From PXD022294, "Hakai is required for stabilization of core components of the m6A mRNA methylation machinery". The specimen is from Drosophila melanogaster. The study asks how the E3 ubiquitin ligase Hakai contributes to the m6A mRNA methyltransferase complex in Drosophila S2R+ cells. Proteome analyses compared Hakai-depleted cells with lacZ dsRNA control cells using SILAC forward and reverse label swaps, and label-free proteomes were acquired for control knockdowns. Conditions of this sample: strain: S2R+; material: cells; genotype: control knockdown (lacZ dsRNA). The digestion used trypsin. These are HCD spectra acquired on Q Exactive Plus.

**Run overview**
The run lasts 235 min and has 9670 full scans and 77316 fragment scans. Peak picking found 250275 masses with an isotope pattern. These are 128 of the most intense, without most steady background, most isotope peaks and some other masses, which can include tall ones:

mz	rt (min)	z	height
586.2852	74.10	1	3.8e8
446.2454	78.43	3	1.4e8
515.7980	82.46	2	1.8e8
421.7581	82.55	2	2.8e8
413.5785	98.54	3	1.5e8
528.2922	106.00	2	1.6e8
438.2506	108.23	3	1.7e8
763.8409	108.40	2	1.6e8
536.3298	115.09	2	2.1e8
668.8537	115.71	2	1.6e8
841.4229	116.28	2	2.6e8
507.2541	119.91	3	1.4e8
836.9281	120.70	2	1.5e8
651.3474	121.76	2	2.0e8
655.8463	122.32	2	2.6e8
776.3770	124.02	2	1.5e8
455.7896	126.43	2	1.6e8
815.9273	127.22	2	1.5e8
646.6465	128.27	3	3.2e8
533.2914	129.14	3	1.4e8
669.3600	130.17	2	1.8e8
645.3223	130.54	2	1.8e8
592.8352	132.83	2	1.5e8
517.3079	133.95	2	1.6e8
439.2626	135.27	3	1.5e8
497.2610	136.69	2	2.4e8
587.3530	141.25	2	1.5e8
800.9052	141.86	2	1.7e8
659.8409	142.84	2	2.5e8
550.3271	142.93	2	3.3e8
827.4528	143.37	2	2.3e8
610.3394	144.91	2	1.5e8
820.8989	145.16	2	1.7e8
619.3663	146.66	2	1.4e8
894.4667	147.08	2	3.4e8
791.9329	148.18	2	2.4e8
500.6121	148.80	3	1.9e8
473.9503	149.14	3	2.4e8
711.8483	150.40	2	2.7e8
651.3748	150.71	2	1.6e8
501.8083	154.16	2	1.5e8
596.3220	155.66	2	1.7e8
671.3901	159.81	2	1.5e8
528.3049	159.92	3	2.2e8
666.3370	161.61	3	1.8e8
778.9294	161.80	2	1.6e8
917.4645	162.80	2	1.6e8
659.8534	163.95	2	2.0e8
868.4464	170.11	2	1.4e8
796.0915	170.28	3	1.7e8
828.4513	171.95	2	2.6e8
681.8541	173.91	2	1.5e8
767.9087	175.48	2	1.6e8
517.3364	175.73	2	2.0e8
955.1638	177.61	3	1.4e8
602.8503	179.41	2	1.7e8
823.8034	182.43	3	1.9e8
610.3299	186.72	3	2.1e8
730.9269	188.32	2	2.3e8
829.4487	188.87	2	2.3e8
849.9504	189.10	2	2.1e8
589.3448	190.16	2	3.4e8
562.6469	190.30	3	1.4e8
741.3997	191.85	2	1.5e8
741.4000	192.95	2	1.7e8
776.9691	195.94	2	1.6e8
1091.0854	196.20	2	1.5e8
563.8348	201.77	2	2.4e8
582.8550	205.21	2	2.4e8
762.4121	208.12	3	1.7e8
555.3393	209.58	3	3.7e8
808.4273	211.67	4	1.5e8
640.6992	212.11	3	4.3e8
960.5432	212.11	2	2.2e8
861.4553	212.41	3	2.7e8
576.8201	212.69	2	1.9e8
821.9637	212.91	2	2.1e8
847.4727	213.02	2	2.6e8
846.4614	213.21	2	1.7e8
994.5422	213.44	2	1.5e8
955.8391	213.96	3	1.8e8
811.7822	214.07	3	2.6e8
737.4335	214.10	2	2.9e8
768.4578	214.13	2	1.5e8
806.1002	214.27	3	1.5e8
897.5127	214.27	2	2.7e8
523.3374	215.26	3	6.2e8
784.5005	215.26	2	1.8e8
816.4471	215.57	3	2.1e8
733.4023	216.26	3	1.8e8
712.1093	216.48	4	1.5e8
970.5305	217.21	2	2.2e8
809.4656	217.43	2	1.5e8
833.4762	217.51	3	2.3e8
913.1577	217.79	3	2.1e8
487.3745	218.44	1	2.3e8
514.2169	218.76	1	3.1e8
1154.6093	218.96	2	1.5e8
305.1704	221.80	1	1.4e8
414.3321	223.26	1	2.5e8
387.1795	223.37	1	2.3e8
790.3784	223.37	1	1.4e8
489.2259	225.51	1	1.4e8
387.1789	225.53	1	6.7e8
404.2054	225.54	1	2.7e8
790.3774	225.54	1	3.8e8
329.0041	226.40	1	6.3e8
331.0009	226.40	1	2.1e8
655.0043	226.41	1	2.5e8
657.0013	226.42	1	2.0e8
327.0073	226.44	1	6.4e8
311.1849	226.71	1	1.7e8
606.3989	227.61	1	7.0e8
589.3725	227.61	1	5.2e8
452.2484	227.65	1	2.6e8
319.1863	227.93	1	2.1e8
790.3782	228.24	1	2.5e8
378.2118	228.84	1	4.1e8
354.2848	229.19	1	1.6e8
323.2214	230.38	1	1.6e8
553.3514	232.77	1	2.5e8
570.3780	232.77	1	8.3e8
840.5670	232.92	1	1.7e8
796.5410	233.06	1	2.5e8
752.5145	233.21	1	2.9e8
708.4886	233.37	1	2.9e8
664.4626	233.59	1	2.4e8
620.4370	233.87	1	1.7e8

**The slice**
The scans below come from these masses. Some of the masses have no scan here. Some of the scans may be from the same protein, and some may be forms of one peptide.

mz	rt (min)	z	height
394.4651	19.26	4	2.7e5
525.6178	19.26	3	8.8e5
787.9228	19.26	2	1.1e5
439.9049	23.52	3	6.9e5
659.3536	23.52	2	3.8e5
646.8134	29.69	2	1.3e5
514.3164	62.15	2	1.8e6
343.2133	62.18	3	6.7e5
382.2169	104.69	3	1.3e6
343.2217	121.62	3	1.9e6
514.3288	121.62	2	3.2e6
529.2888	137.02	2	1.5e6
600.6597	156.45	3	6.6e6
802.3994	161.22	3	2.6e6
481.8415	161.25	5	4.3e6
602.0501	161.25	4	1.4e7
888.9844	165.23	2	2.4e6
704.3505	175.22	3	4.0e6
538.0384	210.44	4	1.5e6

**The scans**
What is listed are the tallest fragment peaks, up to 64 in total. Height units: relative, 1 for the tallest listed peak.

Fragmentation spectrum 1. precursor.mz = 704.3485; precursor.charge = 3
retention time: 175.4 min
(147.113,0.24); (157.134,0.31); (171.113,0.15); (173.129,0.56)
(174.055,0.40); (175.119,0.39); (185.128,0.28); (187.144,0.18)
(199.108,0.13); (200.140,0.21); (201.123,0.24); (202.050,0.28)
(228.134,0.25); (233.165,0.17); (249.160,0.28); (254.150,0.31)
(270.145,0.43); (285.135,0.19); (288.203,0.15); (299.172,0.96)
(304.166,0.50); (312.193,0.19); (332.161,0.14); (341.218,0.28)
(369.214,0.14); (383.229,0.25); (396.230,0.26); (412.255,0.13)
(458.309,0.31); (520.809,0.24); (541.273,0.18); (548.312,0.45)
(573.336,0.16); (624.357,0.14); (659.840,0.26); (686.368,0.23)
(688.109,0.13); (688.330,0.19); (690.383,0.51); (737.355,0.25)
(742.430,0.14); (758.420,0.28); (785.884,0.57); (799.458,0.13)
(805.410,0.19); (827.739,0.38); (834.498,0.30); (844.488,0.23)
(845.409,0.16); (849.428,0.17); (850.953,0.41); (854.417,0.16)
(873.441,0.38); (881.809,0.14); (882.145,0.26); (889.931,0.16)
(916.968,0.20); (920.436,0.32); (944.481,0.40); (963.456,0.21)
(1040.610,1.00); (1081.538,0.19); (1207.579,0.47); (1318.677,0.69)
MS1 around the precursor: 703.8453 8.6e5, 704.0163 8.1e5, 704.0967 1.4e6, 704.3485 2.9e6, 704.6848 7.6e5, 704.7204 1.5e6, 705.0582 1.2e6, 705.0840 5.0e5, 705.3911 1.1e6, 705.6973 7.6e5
Assignment: TVKEDLLGGNYDDPLDFAK isolated at M+1 (highly likely, 85%); or other (less likely, 15%)
From: BRWD3 (BRWD3, Q9VC96)
Fragment annotation: 147.113 (y1); 690.383 (y6); 805.410 (y7); 920.436 (y8); 201.123 (b2); 686.368 (b6); 799.458 (b7); 200.140 (y2-H2O); 312.193 (b3-NH3); 173.129 (a2)

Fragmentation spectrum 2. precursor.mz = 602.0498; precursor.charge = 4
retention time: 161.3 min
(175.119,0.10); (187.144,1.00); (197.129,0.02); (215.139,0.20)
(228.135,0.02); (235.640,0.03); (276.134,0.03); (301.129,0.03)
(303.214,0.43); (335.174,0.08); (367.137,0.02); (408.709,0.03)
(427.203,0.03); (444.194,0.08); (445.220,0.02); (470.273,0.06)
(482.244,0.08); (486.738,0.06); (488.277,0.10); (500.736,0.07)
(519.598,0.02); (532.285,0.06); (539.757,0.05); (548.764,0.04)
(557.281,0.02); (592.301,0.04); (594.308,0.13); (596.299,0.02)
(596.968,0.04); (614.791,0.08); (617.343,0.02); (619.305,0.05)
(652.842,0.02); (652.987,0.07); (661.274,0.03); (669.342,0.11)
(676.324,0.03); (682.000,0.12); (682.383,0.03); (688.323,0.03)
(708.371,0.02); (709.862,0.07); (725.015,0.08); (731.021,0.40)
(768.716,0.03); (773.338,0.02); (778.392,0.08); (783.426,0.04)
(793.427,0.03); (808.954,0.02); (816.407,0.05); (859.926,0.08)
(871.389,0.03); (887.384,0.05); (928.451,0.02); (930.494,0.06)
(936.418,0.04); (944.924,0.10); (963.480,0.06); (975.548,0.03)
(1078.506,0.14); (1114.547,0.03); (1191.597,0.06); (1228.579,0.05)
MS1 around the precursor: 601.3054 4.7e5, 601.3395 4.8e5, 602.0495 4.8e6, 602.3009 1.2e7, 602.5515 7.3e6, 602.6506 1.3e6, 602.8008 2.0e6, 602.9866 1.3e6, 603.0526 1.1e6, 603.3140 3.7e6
Assignment: TLFSTHYHNLIDFFHNDKR (almost certain, 99%)
From: Probable DNA mismatch repair protein Msh6 (Msh6, Q9VUM0)
Fragment annotation: 175.119 (y1); 303.214 (y2); 532.285 (y4); 669.342 (y5); 335.174 (y5^2+); 816.407 (y6); 408.709 (y6^2+); 963.480 (y7); 482.244 (y7^2+); 1078.506 (y8); 539.757 (y8^2+); 1191.597 (y9); 596.299 (y9^2+); 652.842 (y10^2+); 709.862 (y11^2+); 778.392 (y12^2+); 859.926 (y13^2+); 928.451 (y14^2+); 619.305 (y14^3+); 652.987 (y15^3+); 682.000 (y16^3+); 731.021 (y17^3+); 768.716 (y18^3+); 215.139 (b2); 197.129 (b2-H2O); 187.144 (a2); 228.135 (internal-NL); 301.129 (internal-HY); 367.137 (internal-HND)

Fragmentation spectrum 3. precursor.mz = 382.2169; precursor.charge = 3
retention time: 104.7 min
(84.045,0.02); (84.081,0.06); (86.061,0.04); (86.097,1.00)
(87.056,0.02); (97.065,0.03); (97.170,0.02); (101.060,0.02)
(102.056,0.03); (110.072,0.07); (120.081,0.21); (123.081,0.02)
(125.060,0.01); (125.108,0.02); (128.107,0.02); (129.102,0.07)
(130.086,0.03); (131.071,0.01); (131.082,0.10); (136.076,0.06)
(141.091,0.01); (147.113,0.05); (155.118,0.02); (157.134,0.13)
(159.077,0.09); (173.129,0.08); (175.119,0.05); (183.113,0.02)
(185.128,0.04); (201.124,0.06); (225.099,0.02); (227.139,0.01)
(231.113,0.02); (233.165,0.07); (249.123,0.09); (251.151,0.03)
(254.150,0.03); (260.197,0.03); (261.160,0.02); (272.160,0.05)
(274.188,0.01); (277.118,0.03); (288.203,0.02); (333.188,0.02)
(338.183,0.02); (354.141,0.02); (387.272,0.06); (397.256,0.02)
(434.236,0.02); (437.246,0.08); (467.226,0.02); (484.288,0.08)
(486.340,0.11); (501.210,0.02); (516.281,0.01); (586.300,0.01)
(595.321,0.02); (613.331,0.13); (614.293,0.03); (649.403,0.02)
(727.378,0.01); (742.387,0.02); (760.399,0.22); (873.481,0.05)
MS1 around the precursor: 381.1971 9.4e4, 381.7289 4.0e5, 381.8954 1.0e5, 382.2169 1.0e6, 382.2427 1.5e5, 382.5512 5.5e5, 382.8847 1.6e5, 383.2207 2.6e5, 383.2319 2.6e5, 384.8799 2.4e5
Assignment: LSALFESHIK (almost certain, 99%)
From: BRWD3 (BRWD3, Q9VC96)
Fragment annotation: 147.113 (y1); 260.197 (y2); 397.256 (y3); 484.288 (y4); 613.331 (y5); 760.399 (y6); 873.481 (y7); 437.246 (y7^2+); 516.281 (y9^2+); 201.124 (b2); 272.160 (b3); 129.102 (y1-H2O); 130.086 (y1-NH3); 595.321 (y5-H2O); 742.387 (y6-H2O); 183.113 (b2-H2O); 254.150 (b3-H2O); 173.129 (a2); 131.082 (internal-SA-CO); 157.134 (internal-AL-CO); 159.077 (internal-SA); 185.128 (internal-AL); 225.099 (internal-SH); 233.165 (internal-LF-CO); 249.123 (internal-FE-CO); 251.151 (internal-HI); 261.160 (internal-LF); 277.118 (internal-FE); 338.183 (internal-SHI); 354.141 (internal-ESH); 467.226 (internal-ESHI); 501.210 (internal-FESH); 84.045 (imm E-H2O); 84.081 (imm K-NH3); 86.097 (imm L/I); 102.056 (imm E); 110.072 (imm H); 120.081 (imm F)

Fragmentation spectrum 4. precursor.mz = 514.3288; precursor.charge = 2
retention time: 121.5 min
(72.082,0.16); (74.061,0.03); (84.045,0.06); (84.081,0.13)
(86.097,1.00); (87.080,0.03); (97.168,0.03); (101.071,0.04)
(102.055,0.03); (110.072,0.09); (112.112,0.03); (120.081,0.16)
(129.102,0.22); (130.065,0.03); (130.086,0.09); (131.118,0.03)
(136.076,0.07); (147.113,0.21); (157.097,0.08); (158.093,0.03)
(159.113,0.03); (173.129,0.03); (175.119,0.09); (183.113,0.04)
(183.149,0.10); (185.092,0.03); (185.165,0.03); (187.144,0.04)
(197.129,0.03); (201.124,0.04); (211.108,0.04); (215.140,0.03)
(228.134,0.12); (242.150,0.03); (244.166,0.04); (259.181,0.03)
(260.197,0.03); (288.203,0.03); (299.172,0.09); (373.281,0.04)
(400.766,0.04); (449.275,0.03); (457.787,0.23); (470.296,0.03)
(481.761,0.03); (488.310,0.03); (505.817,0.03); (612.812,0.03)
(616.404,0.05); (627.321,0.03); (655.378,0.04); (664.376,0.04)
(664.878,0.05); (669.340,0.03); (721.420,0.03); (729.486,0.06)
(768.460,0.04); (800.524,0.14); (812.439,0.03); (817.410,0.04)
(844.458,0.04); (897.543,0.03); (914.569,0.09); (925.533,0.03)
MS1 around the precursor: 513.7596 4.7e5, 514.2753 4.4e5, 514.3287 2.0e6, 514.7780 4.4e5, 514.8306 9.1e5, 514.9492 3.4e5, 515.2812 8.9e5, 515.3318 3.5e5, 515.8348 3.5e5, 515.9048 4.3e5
Assignment: INALKDLLK (almost certain, 99%)
From: Probable DNA mismatch repair protein Msh6 (Msh6, Q9VUM0)
Fragment annotation: 147.113 (y1); 260.197 (y2); 373.281 (y3); 488.310 (y4); 616.404 (y5); 729.486 (y6); 800.524 (y7); 400.766 (y7^2+); 914.569 (y8); 457.787 (y8^2+); 228.134 (b2); 299.172 (b3); 655.378 (b6); 768.460 (b7); 129.102 (y1-H2O); 130.086 (y1-NH3); 470.296 (y4-H2O); 897.543 (y8-NH3); 449.275 (y8-NH3^2+); 211.108 (b2-NH3); 505.817 (precursor-NH3^2+); 84.081 (imm K-NH3); 86.097 (imm L/I)

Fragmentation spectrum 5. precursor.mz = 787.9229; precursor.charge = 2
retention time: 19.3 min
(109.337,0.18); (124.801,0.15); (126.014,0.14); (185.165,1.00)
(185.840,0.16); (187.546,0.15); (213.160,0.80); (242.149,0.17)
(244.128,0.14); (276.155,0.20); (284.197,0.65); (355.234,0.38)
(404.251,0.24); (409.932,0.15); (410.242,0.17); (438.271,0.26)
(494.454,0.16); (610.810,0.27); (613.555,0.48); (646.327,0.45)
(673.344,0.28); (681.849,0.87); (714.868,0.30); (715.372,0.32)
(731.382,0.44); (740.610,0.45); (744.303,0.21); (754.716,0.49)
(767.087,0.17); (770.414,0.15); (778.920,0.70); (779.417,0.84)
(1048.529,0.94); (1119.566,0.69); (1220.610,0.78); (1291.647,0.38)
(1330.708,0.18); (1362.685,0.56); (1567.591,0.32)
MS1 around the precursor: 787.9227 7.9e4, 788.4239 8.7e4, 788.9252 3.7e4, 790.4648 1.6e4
Assignment: IVAATAGNEDTKKEK (almost certain, 99%)
From: Probable DNA mismatch repair protein Msh6 (Msh6, Q9VUM0)
Fragment annotation: 276.155 (y2); 404.251 (y3); 1048.529 (y9); 1119.566 (y10); 1220.610 (y11); 610.810 (y11^2+); 1291.647 (y12); 646.327 (y12^2+); 1362.685 (y13); 681.849 (y13^2+); 731.382 (y14^2+); 213.160 (b2); 284.197 (b3); 355.234 (b4); 714.868 (b14^2+); 438.271 (b5-H2O); 185.165 (a2); 778.920 (precursor-H2O^2+); 779.417 (precursor-NH3^2+); 242.149 (internal-VAA); 244.128 (internal-AAT); 715.372 (b14^2+ iso1)

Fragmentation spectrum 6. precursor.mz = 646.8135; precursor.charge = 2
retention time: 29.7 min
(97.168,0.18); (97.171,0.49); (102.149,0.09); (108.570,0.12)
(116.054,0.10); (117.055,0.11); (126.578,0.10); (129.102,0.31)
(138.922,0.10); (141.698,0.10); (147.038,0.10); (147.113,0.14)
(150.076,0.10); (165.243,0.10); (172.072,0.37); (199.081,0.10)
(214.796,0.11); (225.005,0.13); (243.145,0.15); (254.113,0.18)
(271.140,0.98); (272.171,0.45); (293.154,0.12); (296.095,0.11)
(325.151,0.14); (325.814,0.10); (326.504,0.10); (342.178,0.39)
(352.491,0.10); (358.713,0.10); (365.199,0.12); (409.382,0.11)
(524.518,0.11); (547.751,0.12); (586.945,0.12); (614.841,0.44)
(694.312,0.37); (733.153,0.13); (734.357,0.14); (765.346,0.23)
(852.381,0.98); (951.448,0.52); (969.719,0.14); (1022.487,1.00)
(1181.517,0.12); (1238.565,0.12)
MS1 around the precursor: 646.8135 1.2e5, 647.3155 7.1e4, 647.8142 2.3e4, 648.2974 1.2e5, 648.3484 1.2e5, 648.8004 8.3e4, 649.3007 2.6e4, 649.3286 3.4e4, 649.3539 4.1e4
Assignment: NGVAVSASSSGSNR (highly likely, 90%)
From: BRWD3 (BRWD3, Q9VC96)
Fragment annotation: 694.312 (y7); 765.346 (y8); 852.381 (y9); 951.448 (y10); 1022.487 (y11); 172.072 (b2); 271.140 (b3); 342.178 (b4); 254.113 (b3-NH3); 325.151 (b4-NH3); 243.145 (a3)

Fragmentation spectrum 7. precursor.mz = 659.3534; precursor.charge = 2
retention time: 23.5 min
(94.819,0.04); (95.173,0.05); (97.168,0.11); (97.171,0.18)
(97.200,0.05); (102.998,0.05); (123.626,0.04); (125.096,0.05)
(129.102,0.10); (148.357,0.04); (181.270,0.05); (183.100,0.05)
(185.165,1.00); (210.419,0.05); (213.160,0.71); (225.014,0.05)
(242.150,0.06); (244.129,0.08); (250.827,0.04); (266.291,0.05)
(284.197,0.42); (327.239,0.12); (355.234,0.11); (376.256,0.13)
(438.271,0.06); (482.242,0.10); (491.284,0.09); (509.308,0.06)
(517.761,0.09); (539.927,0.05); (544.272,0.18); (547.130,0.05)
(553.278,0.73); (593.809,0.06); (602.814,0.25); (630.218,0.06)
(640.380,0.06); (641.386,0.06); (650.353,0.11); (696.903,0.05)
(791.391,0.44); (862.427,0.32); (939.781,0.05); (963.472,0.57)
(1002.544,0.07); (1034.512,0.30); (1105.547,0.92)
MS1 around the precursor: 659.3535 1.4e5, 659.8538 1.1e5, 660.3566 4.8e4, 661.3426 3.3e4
Against scan 5, this peptide measures about 257.14 Da lighter. Recurring here: that scan's b2, b3 and b4. Moved by the same mass, divided by the ion's charge: that scan's y9 to 791.391 (y7 here), y10 to 862.427 (y8 here), y11 to 963.472 (y9 here), y11^2+ to 482.242 (y9^2+ here), y12 to 1034.512 (y10 here).
Assignment: IVAATAGNEDTKK (almost certain, 99%)
From: Probable DNA mismatch repair protein Msh6 (Msh6, Q9VUM0)
Fragment annotation: 376.256 (y3); 491.284 (y4); 791.391 (y7); 862.427 (y8); 963.472 (y9); 482.242 (y9^2+); 1034.512 (y10); 517.761 (y10^2+); 1105.547 (y11); 553.278 (y11^2+); 602.814 (y12^2+); 213.160 (b2); 284.197 (b3); 355.234 (b4); 129.102 (y1-H2O); 544.272 (y11-H2O^2+); 593.809 (y12-H2O^2+); 438.271 (b5-H2O); 509.308 (b6-H2O); 185.165 (a2); 327.239 (a4); 650.353 (precursor-H2O^2+); 242.150 (internal-VAA); 244.129 (internal-AAT)

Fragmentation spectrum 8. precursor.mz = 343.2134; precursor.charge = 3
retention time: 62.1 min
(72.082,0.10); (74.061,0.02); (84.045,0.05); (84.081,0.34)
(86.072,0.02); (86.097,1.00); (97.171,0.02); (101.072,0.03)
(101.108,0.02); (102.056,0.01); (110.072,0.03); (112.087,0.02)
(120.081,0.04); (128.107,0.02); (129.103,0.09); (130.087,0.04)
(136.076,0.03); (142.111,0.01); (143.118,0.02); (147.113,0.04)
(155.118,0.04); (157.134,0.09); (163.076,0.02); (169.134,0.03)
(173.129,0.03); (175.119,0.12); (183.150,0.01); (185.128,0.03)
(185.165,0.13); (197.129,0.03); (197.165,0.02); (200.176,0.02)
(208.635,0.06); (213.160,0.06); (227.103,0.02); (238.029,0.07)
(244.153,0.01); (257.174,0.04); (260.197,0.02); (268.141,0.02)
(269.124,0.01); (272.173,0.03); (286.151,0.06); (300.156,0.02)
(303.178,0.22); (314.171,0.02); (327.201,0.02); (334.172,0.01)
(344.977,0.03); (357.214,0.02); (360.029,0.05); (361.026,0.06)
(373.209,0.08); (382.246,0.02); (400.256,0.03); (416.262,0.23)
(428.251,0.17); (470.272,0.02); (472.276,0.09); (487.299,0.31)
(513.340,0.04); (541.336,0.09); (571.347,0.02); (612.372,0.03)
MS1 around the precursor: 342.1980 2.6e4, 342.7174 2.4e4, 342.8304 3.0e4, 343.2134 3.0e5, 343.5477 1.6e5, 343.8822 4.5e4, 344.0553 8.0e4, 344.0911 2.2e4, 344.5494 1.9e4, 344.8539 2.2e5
Assignment: KVEAIALQR (almost certain, 99%)
From: Probable DNA mismatch repair protein Msh6 (Msh6, Q9VUM0)
Fragment annotation: 175.119 (y1); 303.178 (y2); 416.262 (y3); 208.635 (y3^2+); 487.299 (y4); 244.153 (y4^2+); 357.214 (b3); 428.251 (b4); 541.336 (b5); 612.372 (b6); 286.151 (y2-NH3); 470.272 (y4-NH3); 101.108 (a1); 200.176 (a2); 400.256 (a4); 513.340 (a5); 157.134 (internal-AI-CO); 185.128 (internal-AI); 300.156 (internal-VEA); 314.171 (internal-EAI); 72.082 (imm V); 84.045 (imm E-H2O); 84.081 (imm K-NH3); 86.097 (imm L/I); 101.072 (imm Q); 102.056 (imm E); 112.087 (imm R-NH3)

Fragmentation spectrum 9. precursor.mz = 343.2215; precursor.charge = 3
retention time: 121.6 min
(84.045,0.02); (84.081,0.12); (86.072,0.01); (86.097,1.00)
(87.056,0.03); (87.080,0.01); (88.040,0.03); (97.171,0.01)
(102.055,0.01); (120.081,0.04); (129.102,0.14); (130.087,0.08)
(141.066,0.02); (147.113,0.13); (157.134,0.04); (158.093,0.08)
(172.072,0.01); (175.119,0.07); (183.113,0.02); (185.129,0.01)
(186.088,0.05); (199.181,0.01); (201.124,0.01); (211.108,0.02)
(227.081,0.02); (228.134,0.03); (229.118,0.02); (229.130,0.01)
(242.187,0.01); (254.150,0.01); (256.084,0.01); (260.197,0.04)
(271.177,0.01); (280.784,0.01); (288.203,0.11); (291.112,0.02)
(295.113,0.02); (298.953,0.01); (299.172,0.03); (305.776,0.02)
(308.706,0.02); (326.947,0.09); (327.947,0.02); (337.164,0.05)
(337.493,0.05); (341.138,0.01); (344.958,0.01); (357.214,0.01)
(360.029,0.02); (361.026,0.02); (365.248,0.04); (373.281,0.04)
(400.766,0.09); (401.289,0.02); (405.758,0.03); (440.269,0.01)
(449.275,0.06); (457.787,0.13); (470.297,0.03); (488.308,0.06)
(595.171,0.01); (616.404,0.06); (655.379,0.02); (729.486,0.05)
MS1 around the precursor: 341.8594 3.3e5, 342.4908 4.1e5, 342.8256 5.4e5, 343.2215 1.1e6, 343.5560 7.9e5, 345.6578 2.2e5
Same neutral mass as scan 4, at another charge and at about the same time. Shared peaks include that scan's y1, y2, y3, y4, y5, y6, y7^2+ and y8^2+.
Assignment: INALKDLLK (almost certain, 99%)
From: Probable DNA mismatch repair protein Msh6 (Msh6, Q9VUM0)
Fragment annotation: 147.113 (y1); 260.197 (y2); 373.281 (y3); 488.308 (y4); 616.404 (y5); 308.706 (y5^2+); 729.486 (y6); 365.248 (y6^2+); 400.766 (y7^2+); 457.787 (y8^2+); 228.134 (b2); 299.172 (b3); 655.379 (b6); 129.102 (y1-H2O); 130.087 (y1-NH3); 242.187 (y2-H2O); 470.297 (y4-H2O); 449.275 (y8-NH3^2+); 211.108 (b2-NH3); 271.177 (a3); 157.134 (internal-AL-CO); 158.093 (internal-NA-CO); 185.129 (internal-AL); 186.088 (internal-NA); 201.124 (internal-DL-CO); 229.118 (internal-DL); 357.214 (internal-LKD); 84.081 (imm K-NH3); 86.097 (imm L/I); 87.056 (imm N); 88.040 (imm D)

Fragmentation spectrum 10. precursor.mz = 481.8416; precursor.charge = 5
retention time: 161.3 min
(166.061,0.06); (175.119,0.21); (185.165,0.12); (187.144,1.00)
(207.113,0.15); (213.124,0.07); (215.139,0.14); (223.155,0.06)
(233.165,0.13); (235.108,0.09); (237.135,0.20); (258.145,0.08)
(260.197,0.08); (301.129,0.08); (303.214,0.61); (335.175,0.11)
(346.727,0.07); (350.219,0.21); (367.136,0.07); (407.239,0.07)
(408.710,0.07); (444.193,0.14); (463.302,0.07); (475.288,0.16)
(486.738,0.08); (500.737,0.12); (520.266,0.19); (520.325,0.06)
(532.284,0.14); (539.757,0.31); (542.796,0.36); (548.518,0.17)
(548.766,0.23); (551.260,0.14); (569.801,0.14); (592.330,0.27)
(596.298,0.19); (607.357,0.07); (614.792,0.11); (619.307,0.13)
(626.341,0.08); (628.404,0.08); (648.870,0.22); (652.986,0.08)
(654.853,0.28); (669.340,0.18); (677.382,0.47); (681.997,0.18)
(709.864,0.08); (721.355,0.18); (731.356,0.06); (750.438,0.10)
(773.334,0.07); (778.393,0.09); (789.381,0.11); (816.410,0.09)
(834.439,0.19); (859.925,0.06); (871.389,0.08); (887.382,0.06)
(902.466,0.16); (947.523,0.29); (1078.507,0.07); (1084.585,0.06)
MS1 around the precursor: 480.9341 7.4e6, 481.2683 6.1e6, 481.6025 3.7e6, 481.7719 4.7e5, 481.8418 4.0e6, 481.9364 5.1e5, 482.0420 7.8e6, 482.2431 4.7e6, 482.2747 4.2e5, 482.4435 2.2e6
The same neutral mass as scan 2, in a different charge state and at about the same time. Shared peaks include scan 2's y8^2+, y9^2+, y11^2+, y12^2+, y13^2+, y14^3+, y15^3+ and y16^3+.
Assignment: TLFSTHYHNLIDFFHNDKR (almost certain, 99%)
From: Probable DNA mismatch repair protein Msh6 (Msh6, Q9VUM0)
Fragment annotation: 175.119 (y1); 303.214 (y2); 532.284 (y4); 669.340 (y5); 335.175 (y5^2+); 816.410 (y6); 408.710 (y6^2+); 1078.507 (y8); 539.757 (y8^2+); 596.298 (y9^2+); 709.864 (y11^2+); 778.393 (y12^2+); 859.925 (y13^2+); 619.307 (y14^3+); 652.986 (y15^3+); 681.997 (y16^3+); 215.139 (b2); 551.260 (b9^2+); 187.144 (a2); 367.136 (internal-HND)

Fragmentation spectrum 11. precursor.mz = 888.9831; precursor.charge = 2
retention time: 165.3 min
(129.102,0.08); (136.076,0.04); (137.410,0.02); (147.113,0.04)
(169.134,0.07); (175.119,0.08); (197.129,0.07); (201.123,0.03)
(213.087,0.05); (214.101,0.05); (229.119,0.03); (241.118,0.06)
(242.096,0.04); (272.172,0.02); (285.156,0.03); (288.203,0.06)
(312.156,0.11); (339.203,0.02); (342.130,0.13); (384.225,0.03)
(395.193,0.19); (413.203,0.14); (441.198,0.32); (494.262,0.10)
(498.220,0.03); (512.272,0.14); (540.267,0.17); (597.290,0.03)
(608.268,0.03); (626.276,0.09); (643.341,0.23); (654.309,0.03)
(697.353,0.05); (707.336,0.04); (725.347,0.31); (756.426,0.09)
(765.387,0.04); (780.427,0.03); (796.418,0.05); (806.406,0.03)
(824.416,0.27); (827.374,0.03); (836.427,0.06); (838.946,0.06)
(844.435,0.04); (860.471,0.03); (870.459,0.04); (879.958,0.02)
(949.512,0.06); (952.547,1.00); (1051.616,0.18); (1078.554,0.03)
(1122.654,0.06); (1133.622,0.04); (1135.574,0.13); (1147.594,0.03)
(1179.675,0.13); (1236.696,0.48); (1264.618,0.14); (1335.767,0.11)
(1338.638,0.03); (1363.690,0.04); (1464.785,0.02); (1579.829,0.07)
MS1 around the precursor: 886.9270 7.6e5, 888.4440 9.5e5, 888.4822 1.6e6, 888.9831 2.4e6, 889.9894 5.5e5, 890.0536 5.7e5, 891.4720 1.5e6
Assignment: VPDEVGGAVPVLPEEIR isolated at M+1 (almost certain, 99%)
From: BRWD3 (BRWD3, Q9VC96)
Fragment annotation: 175.119 (y1); 288.203 (y2); 643.341 (y5); 756.426 (y6); 952.547 (y8); 1051.616 (y9); 1122.654 (y10); 1179.675 (y11); 1236.696 (y12); 1335.767 (y13); 1579.829 (y15); 838.946 (y16^2+); 197.129 (b2); 312.156 (b3); 441.198 (b4); 540.267 (b5); 597.290 (b6); 654.309 (b7); 725.347 (b8); 824.416 (b9); 1133.622 (b12); 707.336 (b8-H2O); 806.406 (b9-H2O); 169.134 (a2); 413.203 (a4); 512.272 (a5); 697.353 (a8); 796.418 (a9); 201.123 (internal-EV-CO); 213.087 (internal-PD); 229.119 (internal-EV); 285.156 (internal-VGGA); 342.130 (internal-PDE); 498.220 (internal-PDEVG)

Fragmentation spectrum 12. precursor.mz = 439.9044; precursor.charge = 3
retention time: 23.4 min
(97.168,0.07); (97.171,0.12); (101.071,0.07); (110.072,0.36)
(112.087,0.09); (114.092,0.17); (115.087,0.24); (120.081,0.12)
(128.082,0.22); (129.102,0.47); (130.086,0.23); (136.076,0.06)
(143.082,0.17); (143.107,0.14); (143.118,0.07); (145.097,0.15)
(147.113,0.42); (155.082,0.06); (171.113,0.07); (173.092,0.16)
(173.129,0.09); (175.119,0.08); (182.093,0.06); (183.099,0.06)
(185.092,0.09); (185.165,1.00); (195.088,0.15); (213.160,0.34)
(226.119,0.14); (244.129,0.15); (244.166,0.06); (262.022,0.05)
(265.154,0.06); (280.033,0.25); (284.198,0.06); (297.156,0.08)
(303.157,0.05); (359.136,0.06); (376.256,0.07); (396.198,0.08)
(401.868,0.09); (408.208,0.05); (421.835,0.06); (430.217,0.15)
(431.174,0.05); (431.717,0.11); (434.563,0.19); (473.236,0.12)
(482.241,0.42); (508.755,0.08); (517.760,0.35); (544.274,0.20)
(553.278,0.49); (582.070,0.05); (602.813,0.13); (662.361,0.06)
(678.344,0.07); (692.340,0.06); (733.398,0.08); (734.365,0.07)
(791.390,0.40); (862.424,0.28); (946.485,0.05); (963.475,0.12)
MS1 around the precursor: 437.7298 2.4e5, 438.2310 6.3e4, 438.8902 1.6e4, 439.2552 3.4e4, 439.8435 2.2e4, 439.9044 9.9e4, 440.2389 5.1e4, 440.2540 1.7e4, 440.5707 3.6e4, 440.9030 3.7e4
Same neutral mass as scan 7, at another charge and at about the same time. The peaks in common include that scan's y3, y7, y8, y9, y9^2+, y10^2+, y11^2+ and y12^2+.
Assignment: IVAATAGNEDTKK (almost certain, 99%)
From: Probable DNA mismatch repair protein Msh6 (Msh6, Q9VUM0)
Fragment annotation: 147.113 (y1); 376.256 (y3); 734.365 (y6); 791.390 (y7); 396.198 (y7^2+); 862.424 (y8); 431.717 (y8^2+); 963.475 (y9); 482.241 (y9^2+); 517.760 (y10^2+); 553.278 (y11^2+); 602.813 (y12^2+); 213.160 (b2); 284.198 (b3); 129.102 (y1-H2O); 130.086 (y1-NH3); 473.236 (y9-H2O^2+); 508.755 (y10-H2O^2+); 544.274 (y11-H2O^2+); 185.165 (a2); 115.087 (internal-AA-CO); 143.082 (internal-AA); 143.118 (internal-VA-CO); 145.097 (internal-AT-CO); 155.082 (internal-AT-H2O); 171.113 (internal-VA); 173.092 (internal-AT); 226.119 (internal-AAT-H2O); 244.129 (internal-AAT)

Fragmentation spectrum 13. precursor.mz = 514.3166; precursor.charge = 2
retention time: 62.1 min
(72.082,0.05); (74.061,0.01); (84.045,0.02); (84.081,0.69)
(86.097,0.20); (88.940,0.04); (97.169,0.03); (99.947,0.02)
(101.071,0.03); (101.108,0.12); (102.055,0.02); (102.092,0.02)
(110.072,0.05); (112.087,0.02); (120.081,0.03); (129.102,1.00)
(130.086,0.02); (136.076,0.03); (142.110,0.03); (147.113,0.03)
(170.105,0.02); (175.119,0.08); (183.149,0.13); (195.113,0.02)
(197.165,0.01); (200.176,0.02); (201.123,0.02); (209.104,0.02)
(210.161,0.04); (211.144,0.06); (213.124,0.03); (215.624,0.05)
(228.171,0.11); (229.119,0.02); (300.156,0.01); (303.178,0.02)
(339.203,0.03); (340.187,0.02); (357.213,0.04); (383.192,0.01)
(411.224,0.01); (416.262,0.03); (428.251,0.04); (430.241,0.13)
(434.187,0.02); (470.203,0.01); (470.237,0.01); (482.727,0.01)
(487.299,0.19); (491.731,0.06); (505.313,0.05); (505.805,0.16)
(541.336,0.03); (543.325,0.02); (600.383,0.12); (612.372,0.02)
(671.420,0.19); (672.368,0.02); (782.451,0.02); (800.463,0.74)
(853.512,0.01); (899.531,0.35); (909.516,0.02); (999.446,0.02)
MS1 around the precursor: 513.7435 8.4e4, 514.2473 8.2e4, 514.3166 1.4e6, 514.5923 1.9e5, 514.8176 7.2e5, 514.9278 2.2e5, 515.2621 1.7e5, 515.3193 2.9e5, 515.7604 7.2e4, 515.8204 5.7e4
Same neutral mass as scan 8, at another charge and at about the same time. Recurring here: that scan's b3, b4, b5, b6, y1, y2, y3 and y4.
Assignment: KVEAIALQR (almost certain, 99%)
From: Probable DNA mismatch repair protein Msh6 (Msh6, Q9VUM0)
Fragment annotation: 175.119 (y1); 303.178 (y2); 416.262 (y3); 487.299 (y4); 600.383 (y5); 671.420 (y6); 800.463 (y7); 899.531 (y8); 228.171 (b2); 357.213 (b3); 428.251 (b4); 541.336 (b5); 612.372 (b6); 853.512 (b8); 782.451 (y7-H2O); 210.161 (b2-H2O); 211.144 (b2-NH3); 339.203 (b3-H2O); 340.187 (b3-NH3); 411.224 (b4-NH3); 101.108 (a1); 200.176 (a2); 505.313 (precursor-H2O^2+); 505.805 (precursor-NH3^2+); 201.123 (internal-VE-CO); 229.119 (internal-VE); 300.156 (internal-VEA); 72.082 (imm V); 84.045 (imm E-H2O); 84.081 (imm K-NH3); 86.097 (imm L/I); 101.071 (imm Q); 102.055 (imm E); 112.087 (imm R-NH3)

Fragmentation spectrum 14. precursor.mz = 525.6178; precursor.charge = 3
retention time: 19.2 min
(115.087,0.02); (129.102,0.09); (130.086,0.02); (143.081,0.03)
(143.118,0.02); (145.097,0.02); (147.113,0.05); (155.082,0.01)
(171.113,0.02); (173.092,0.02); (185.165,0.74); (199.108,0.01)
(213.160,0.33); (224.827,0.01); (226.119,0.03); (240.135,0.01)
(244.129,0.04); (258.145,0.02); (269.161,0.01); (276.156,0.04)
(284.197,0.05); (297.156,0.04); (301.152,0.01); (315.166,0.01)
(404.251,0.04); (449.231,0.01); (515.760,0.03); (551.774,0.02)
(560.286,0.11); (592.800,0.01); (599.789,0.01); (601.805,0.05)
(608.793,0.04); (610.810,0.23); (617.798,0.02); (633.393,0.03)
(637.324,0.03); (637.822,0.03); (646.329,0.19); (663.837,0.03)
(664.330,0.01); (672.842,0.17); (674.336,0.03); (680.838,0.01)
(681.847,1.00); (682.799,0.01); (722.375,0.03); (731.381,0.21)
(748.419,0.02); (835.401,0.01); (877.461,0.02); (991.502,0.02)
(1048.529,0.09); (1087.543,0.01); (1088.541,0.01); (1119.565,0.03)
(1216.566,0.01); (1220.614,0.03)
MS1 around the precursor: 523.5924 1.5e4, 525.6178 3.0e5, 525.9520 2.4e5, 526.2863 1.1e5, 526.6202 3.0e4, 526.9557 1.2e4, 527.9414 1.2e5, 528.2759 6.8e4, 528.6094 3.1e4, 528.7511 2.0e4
The same neutral mass as scan 5, in a different charge state and at about the same time. Recurring here: that scan's y3, y9, y10, y11, y11^2+, y12^2+, y13^2+ and y14^2+.
Assignment: IVAATAGNEDTKKEK (almost certain, 99%)
From: Probable DNA mismatch repair protein Msh6 (Msh6, Q9VUM0)
Fragment annotation: 147.113 (y1); 276.156 (y2); 404.251 (y3); 633.393 (y5); 748.419 (y6); 877.461 (y7); 991.502 (y8); 1048.529 (y9); 1119.565 (y10); 560.286 (y10^2+); 1220.614 (y11); 610.810 (y11^2+); 646.329 (y12^2+); 681.847 (y13^2+); 731.381 (y14^2+); 213.160 (b2); 284.197 (b3); 129.102 (y1-H2O); 130.086 (y1-NH3); 258.145 (y2-H2O); 515.760 (y9-H2O^2+); 551.774 (y10-NH3^2+); 601.805 (y11-H2O^2+); 637.324 (y12-H2O^2+); 672.842 (y13-H2O^2+); 722.375 (y14-H2O^2+); 185.165 (a2); 115.087 (internal-AA-CO); 143.081 (internal-AA); 143.118 (internal-VA-CO); 145.097 (internal-AT-CO); 155.082 (internal-AT-H2O); 171.113 (internal-VA); 173.092 (internal-AT); 226.119 (internal-AAT-H2O); 244.129 (internal-AAT); 301.152 (internal-ATAG); 315.166 (internal-AATA); 637.822 (y12-H2O^2+ iso1)

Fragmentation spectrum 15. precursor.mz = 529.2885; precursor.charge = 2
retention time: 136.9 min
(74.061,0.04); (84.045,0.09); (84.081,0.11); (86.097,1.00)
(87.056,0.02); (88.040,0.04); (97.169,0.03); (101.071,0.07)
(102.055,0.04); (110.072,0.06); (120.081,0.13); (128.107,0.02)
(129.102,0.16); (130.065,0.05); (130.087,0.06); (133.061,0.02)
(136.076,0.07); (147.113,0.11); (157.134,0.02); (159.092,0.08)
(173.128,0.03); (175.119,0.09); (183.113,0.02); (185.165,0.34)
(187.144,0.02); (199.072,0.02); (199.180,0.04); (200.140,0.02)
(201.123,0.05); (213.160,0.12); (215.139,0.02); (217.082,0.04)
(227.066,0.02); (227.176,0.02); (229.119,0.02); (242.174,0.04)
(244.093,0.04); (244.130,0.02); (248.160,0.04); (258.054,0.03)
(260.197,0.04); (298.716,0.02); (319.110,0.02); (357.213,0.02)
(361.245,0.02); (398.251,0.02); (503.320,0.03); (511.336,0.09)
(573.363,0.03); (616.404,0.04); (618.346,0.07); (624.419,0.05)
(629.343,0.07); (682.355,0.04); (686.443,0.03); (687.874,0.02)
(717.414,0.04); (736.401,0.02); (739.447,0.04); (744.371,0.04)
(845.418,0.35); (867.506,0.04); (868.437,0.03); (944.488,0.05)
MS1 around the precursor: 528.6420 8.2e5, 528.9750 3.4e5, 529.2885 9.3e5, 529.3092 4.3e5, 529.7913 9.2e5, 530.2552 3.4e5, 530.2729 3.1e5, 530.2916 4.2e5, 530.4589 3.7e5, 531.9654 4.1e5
Assignment: IVTDLC(nem)LR (almost certain, 99%)
From: BRWD3 (BRWD3, Q9VC96)
Fragment annotation: 175.119 (y1); 629.343 (y4); 744.371 (y5); 845.418 (y6); 944.488 (y7); 213.160 (b2); 185.165 (a2); 173.128 (internal-VT-CO); 183.113 (internal-VT-H2O); 199.072 (internal-TD-H2O); 201.123 (internal-VT); 217.082 (internal-TD); 229.119 (internal-DL); 74.061 (imm T); 86.097 (imm L/I); 88.040 (imm D)
Probable co-eluting peptide: IRQLLDQVEQITK [z=3] - 147.113 (y1); 248.160 (y2); 361.245 (y3); 398.251 (b3); 511.336 (b4); 618.346 (y5); 624.419 (b5); 717.414 (y6); 739.447 (b6); 867.506 (b7)

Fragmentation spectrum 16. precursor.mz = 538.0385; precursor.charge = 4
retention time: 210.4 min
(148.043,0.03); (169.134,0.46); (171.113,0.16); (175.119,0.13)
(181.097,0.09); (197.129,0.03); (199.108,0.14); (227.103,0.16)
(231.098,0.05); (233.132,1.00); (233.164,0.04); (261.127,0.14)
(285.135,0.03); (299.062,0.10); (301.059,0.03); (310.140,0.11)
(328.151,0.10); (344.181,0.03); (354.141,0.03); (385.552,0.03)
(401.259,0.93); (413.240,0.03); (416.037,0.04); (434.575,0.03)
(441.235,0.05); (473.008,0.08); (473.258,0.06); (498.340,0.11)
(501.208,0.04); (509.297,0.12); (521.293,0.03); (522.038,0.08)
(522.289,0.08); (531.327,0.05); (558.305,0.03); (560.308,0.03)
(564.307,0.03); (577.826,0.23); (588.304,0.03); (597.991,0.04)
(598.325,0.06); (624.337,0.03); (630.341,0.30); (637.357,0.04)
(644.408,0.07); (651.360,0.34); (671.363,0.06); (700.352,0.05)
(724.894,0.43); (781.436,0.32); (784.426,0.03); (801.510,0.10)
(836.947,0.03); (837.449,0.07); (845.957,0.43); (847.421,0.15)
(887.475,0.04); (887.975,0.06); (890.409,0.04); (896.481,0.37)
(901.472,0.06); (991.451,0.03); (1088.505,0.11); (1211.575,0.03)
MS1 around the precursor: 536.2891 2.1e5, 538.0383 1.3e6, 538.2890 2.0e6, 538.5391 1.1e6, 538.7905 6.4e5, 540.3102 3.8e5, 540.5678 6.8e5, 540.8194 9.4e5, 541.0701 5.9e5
Assignment: M(ox)LPTELFFHTDFRPLLR (almost certain, 99%)
From: BRWD3 (BRWD3, Q9VC96)
Fragment annotation: 175.119 (y1); 498.340 (y4); 801.510 (y6); 401.259 (y6^2+); 509.297 (y8^2+); 577.826 (y9^2+); 385.552 (y9^3+); 651.360 (y10^2+); 434.575 (y10^3+); 724.894 (y11^2+); 781.436 (y12^2+); 521.293 (y12^3+); 845.957 (y13^2+); 564.307 (y13^3+); 896.481 (y14^2+); 597.991 (y14^3+); 630.341 (y15^3+); 473.008 (y15^4+); 261.127 (b2); 836.947 (y13-H2O^2+); 837.449 (y13-NH3^2+); 887.475 (y14-H2O^2+); 887.975 (y14-NH3^2+); 197.129 (b2-CH4SO); 637.357 (b6-CH4SO); 784.426 (b7-CH4SO); 233.132 (a2); 522.038 (precursor-CH4SO^4+); 171.113 (internal-PT-CO); 181.097 (internal-PT-H2O); 199.108 (internal-PT); 231.098 (internal-TE); 285.135 (internal-FH); 310.140 (internal-PTE-H2O); 328.151 (internal-PTE); 344.181 (internal-TEL); 354.141 (internal-HTD); 441.235 (internal-LPTE); 501.208 (internal-FHTD); 588.304 (internal-PTELF); 473.258 (y15^4+ iso1); 522.289 (precursor-CH4SO^4+ iso1); 598.325 (y14^3+ iso1)

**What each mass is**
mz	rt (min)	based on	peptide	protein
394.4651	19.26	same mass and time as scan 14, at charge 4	IVAATAGNEDTKKEK	Msh6
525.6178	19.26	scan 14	IVAATAGNEDTKKEK	Msh6
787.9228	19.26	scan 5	IVAATAGNEDTKKEK	Msh6
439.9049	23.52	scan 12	IVAATAGNEDTKK	Msh6
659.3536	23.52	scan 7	IVAATAGNEDTKK	Msh6
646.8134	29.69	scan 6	NGVAVSASSSGSNR	BRWD3
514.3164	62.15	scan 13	KVEAIALQR	Msh6
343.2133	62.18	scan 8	KVEAIALQR	Msh6
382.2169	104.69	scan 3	LSALFESHIK	BRWD3
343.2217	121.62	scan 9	INALKDLLK	Msh6
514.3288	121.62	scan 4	INALKDLLK	Msh6
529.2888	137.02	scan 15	IVTDLC(nem)LR	BRWD3
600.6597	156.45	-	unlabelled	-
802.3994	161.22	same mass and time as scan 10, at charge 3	TLFSTHYHNLIDFFHNDKR	Msh6
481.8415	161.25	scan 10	TLFSTHYHNLIDFFHNDKR	Msh6
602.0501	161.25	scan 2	TLFSTHYHNLIDFFHNDKR	Msh6
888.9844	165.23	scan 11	VPDEVGGAVPVLPEEIR isolated at M+1	BRWD3
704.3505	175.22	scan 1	TVKEDLLGGNYDDPLDFAK isolated at M+1	BRWD3
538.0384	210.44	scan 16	M(ox)LPTELFFHTDFRPLLR	BRWD3

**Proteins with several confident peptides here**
- Scans 1, 3, 6, 11, 15 and 16: 6 peptides of BRWD3 (BRWD3, Q9VC96). These scans cover residues 553-569, 1177-1193, 1299-1306, 1420-1438, 1465-1474 and 1565-1578 of its 2232 residues.
- Scans 2, 4, 5, 7, 8, 9, 10, 12, 13 and 14: 5 peptides of Probable DNA mismatch repair protein Msh6 (Msh6, Q9VUM0). These scans cover residues 1066-1084, 1146-1154 and 1160-1183 of its 1190 residues.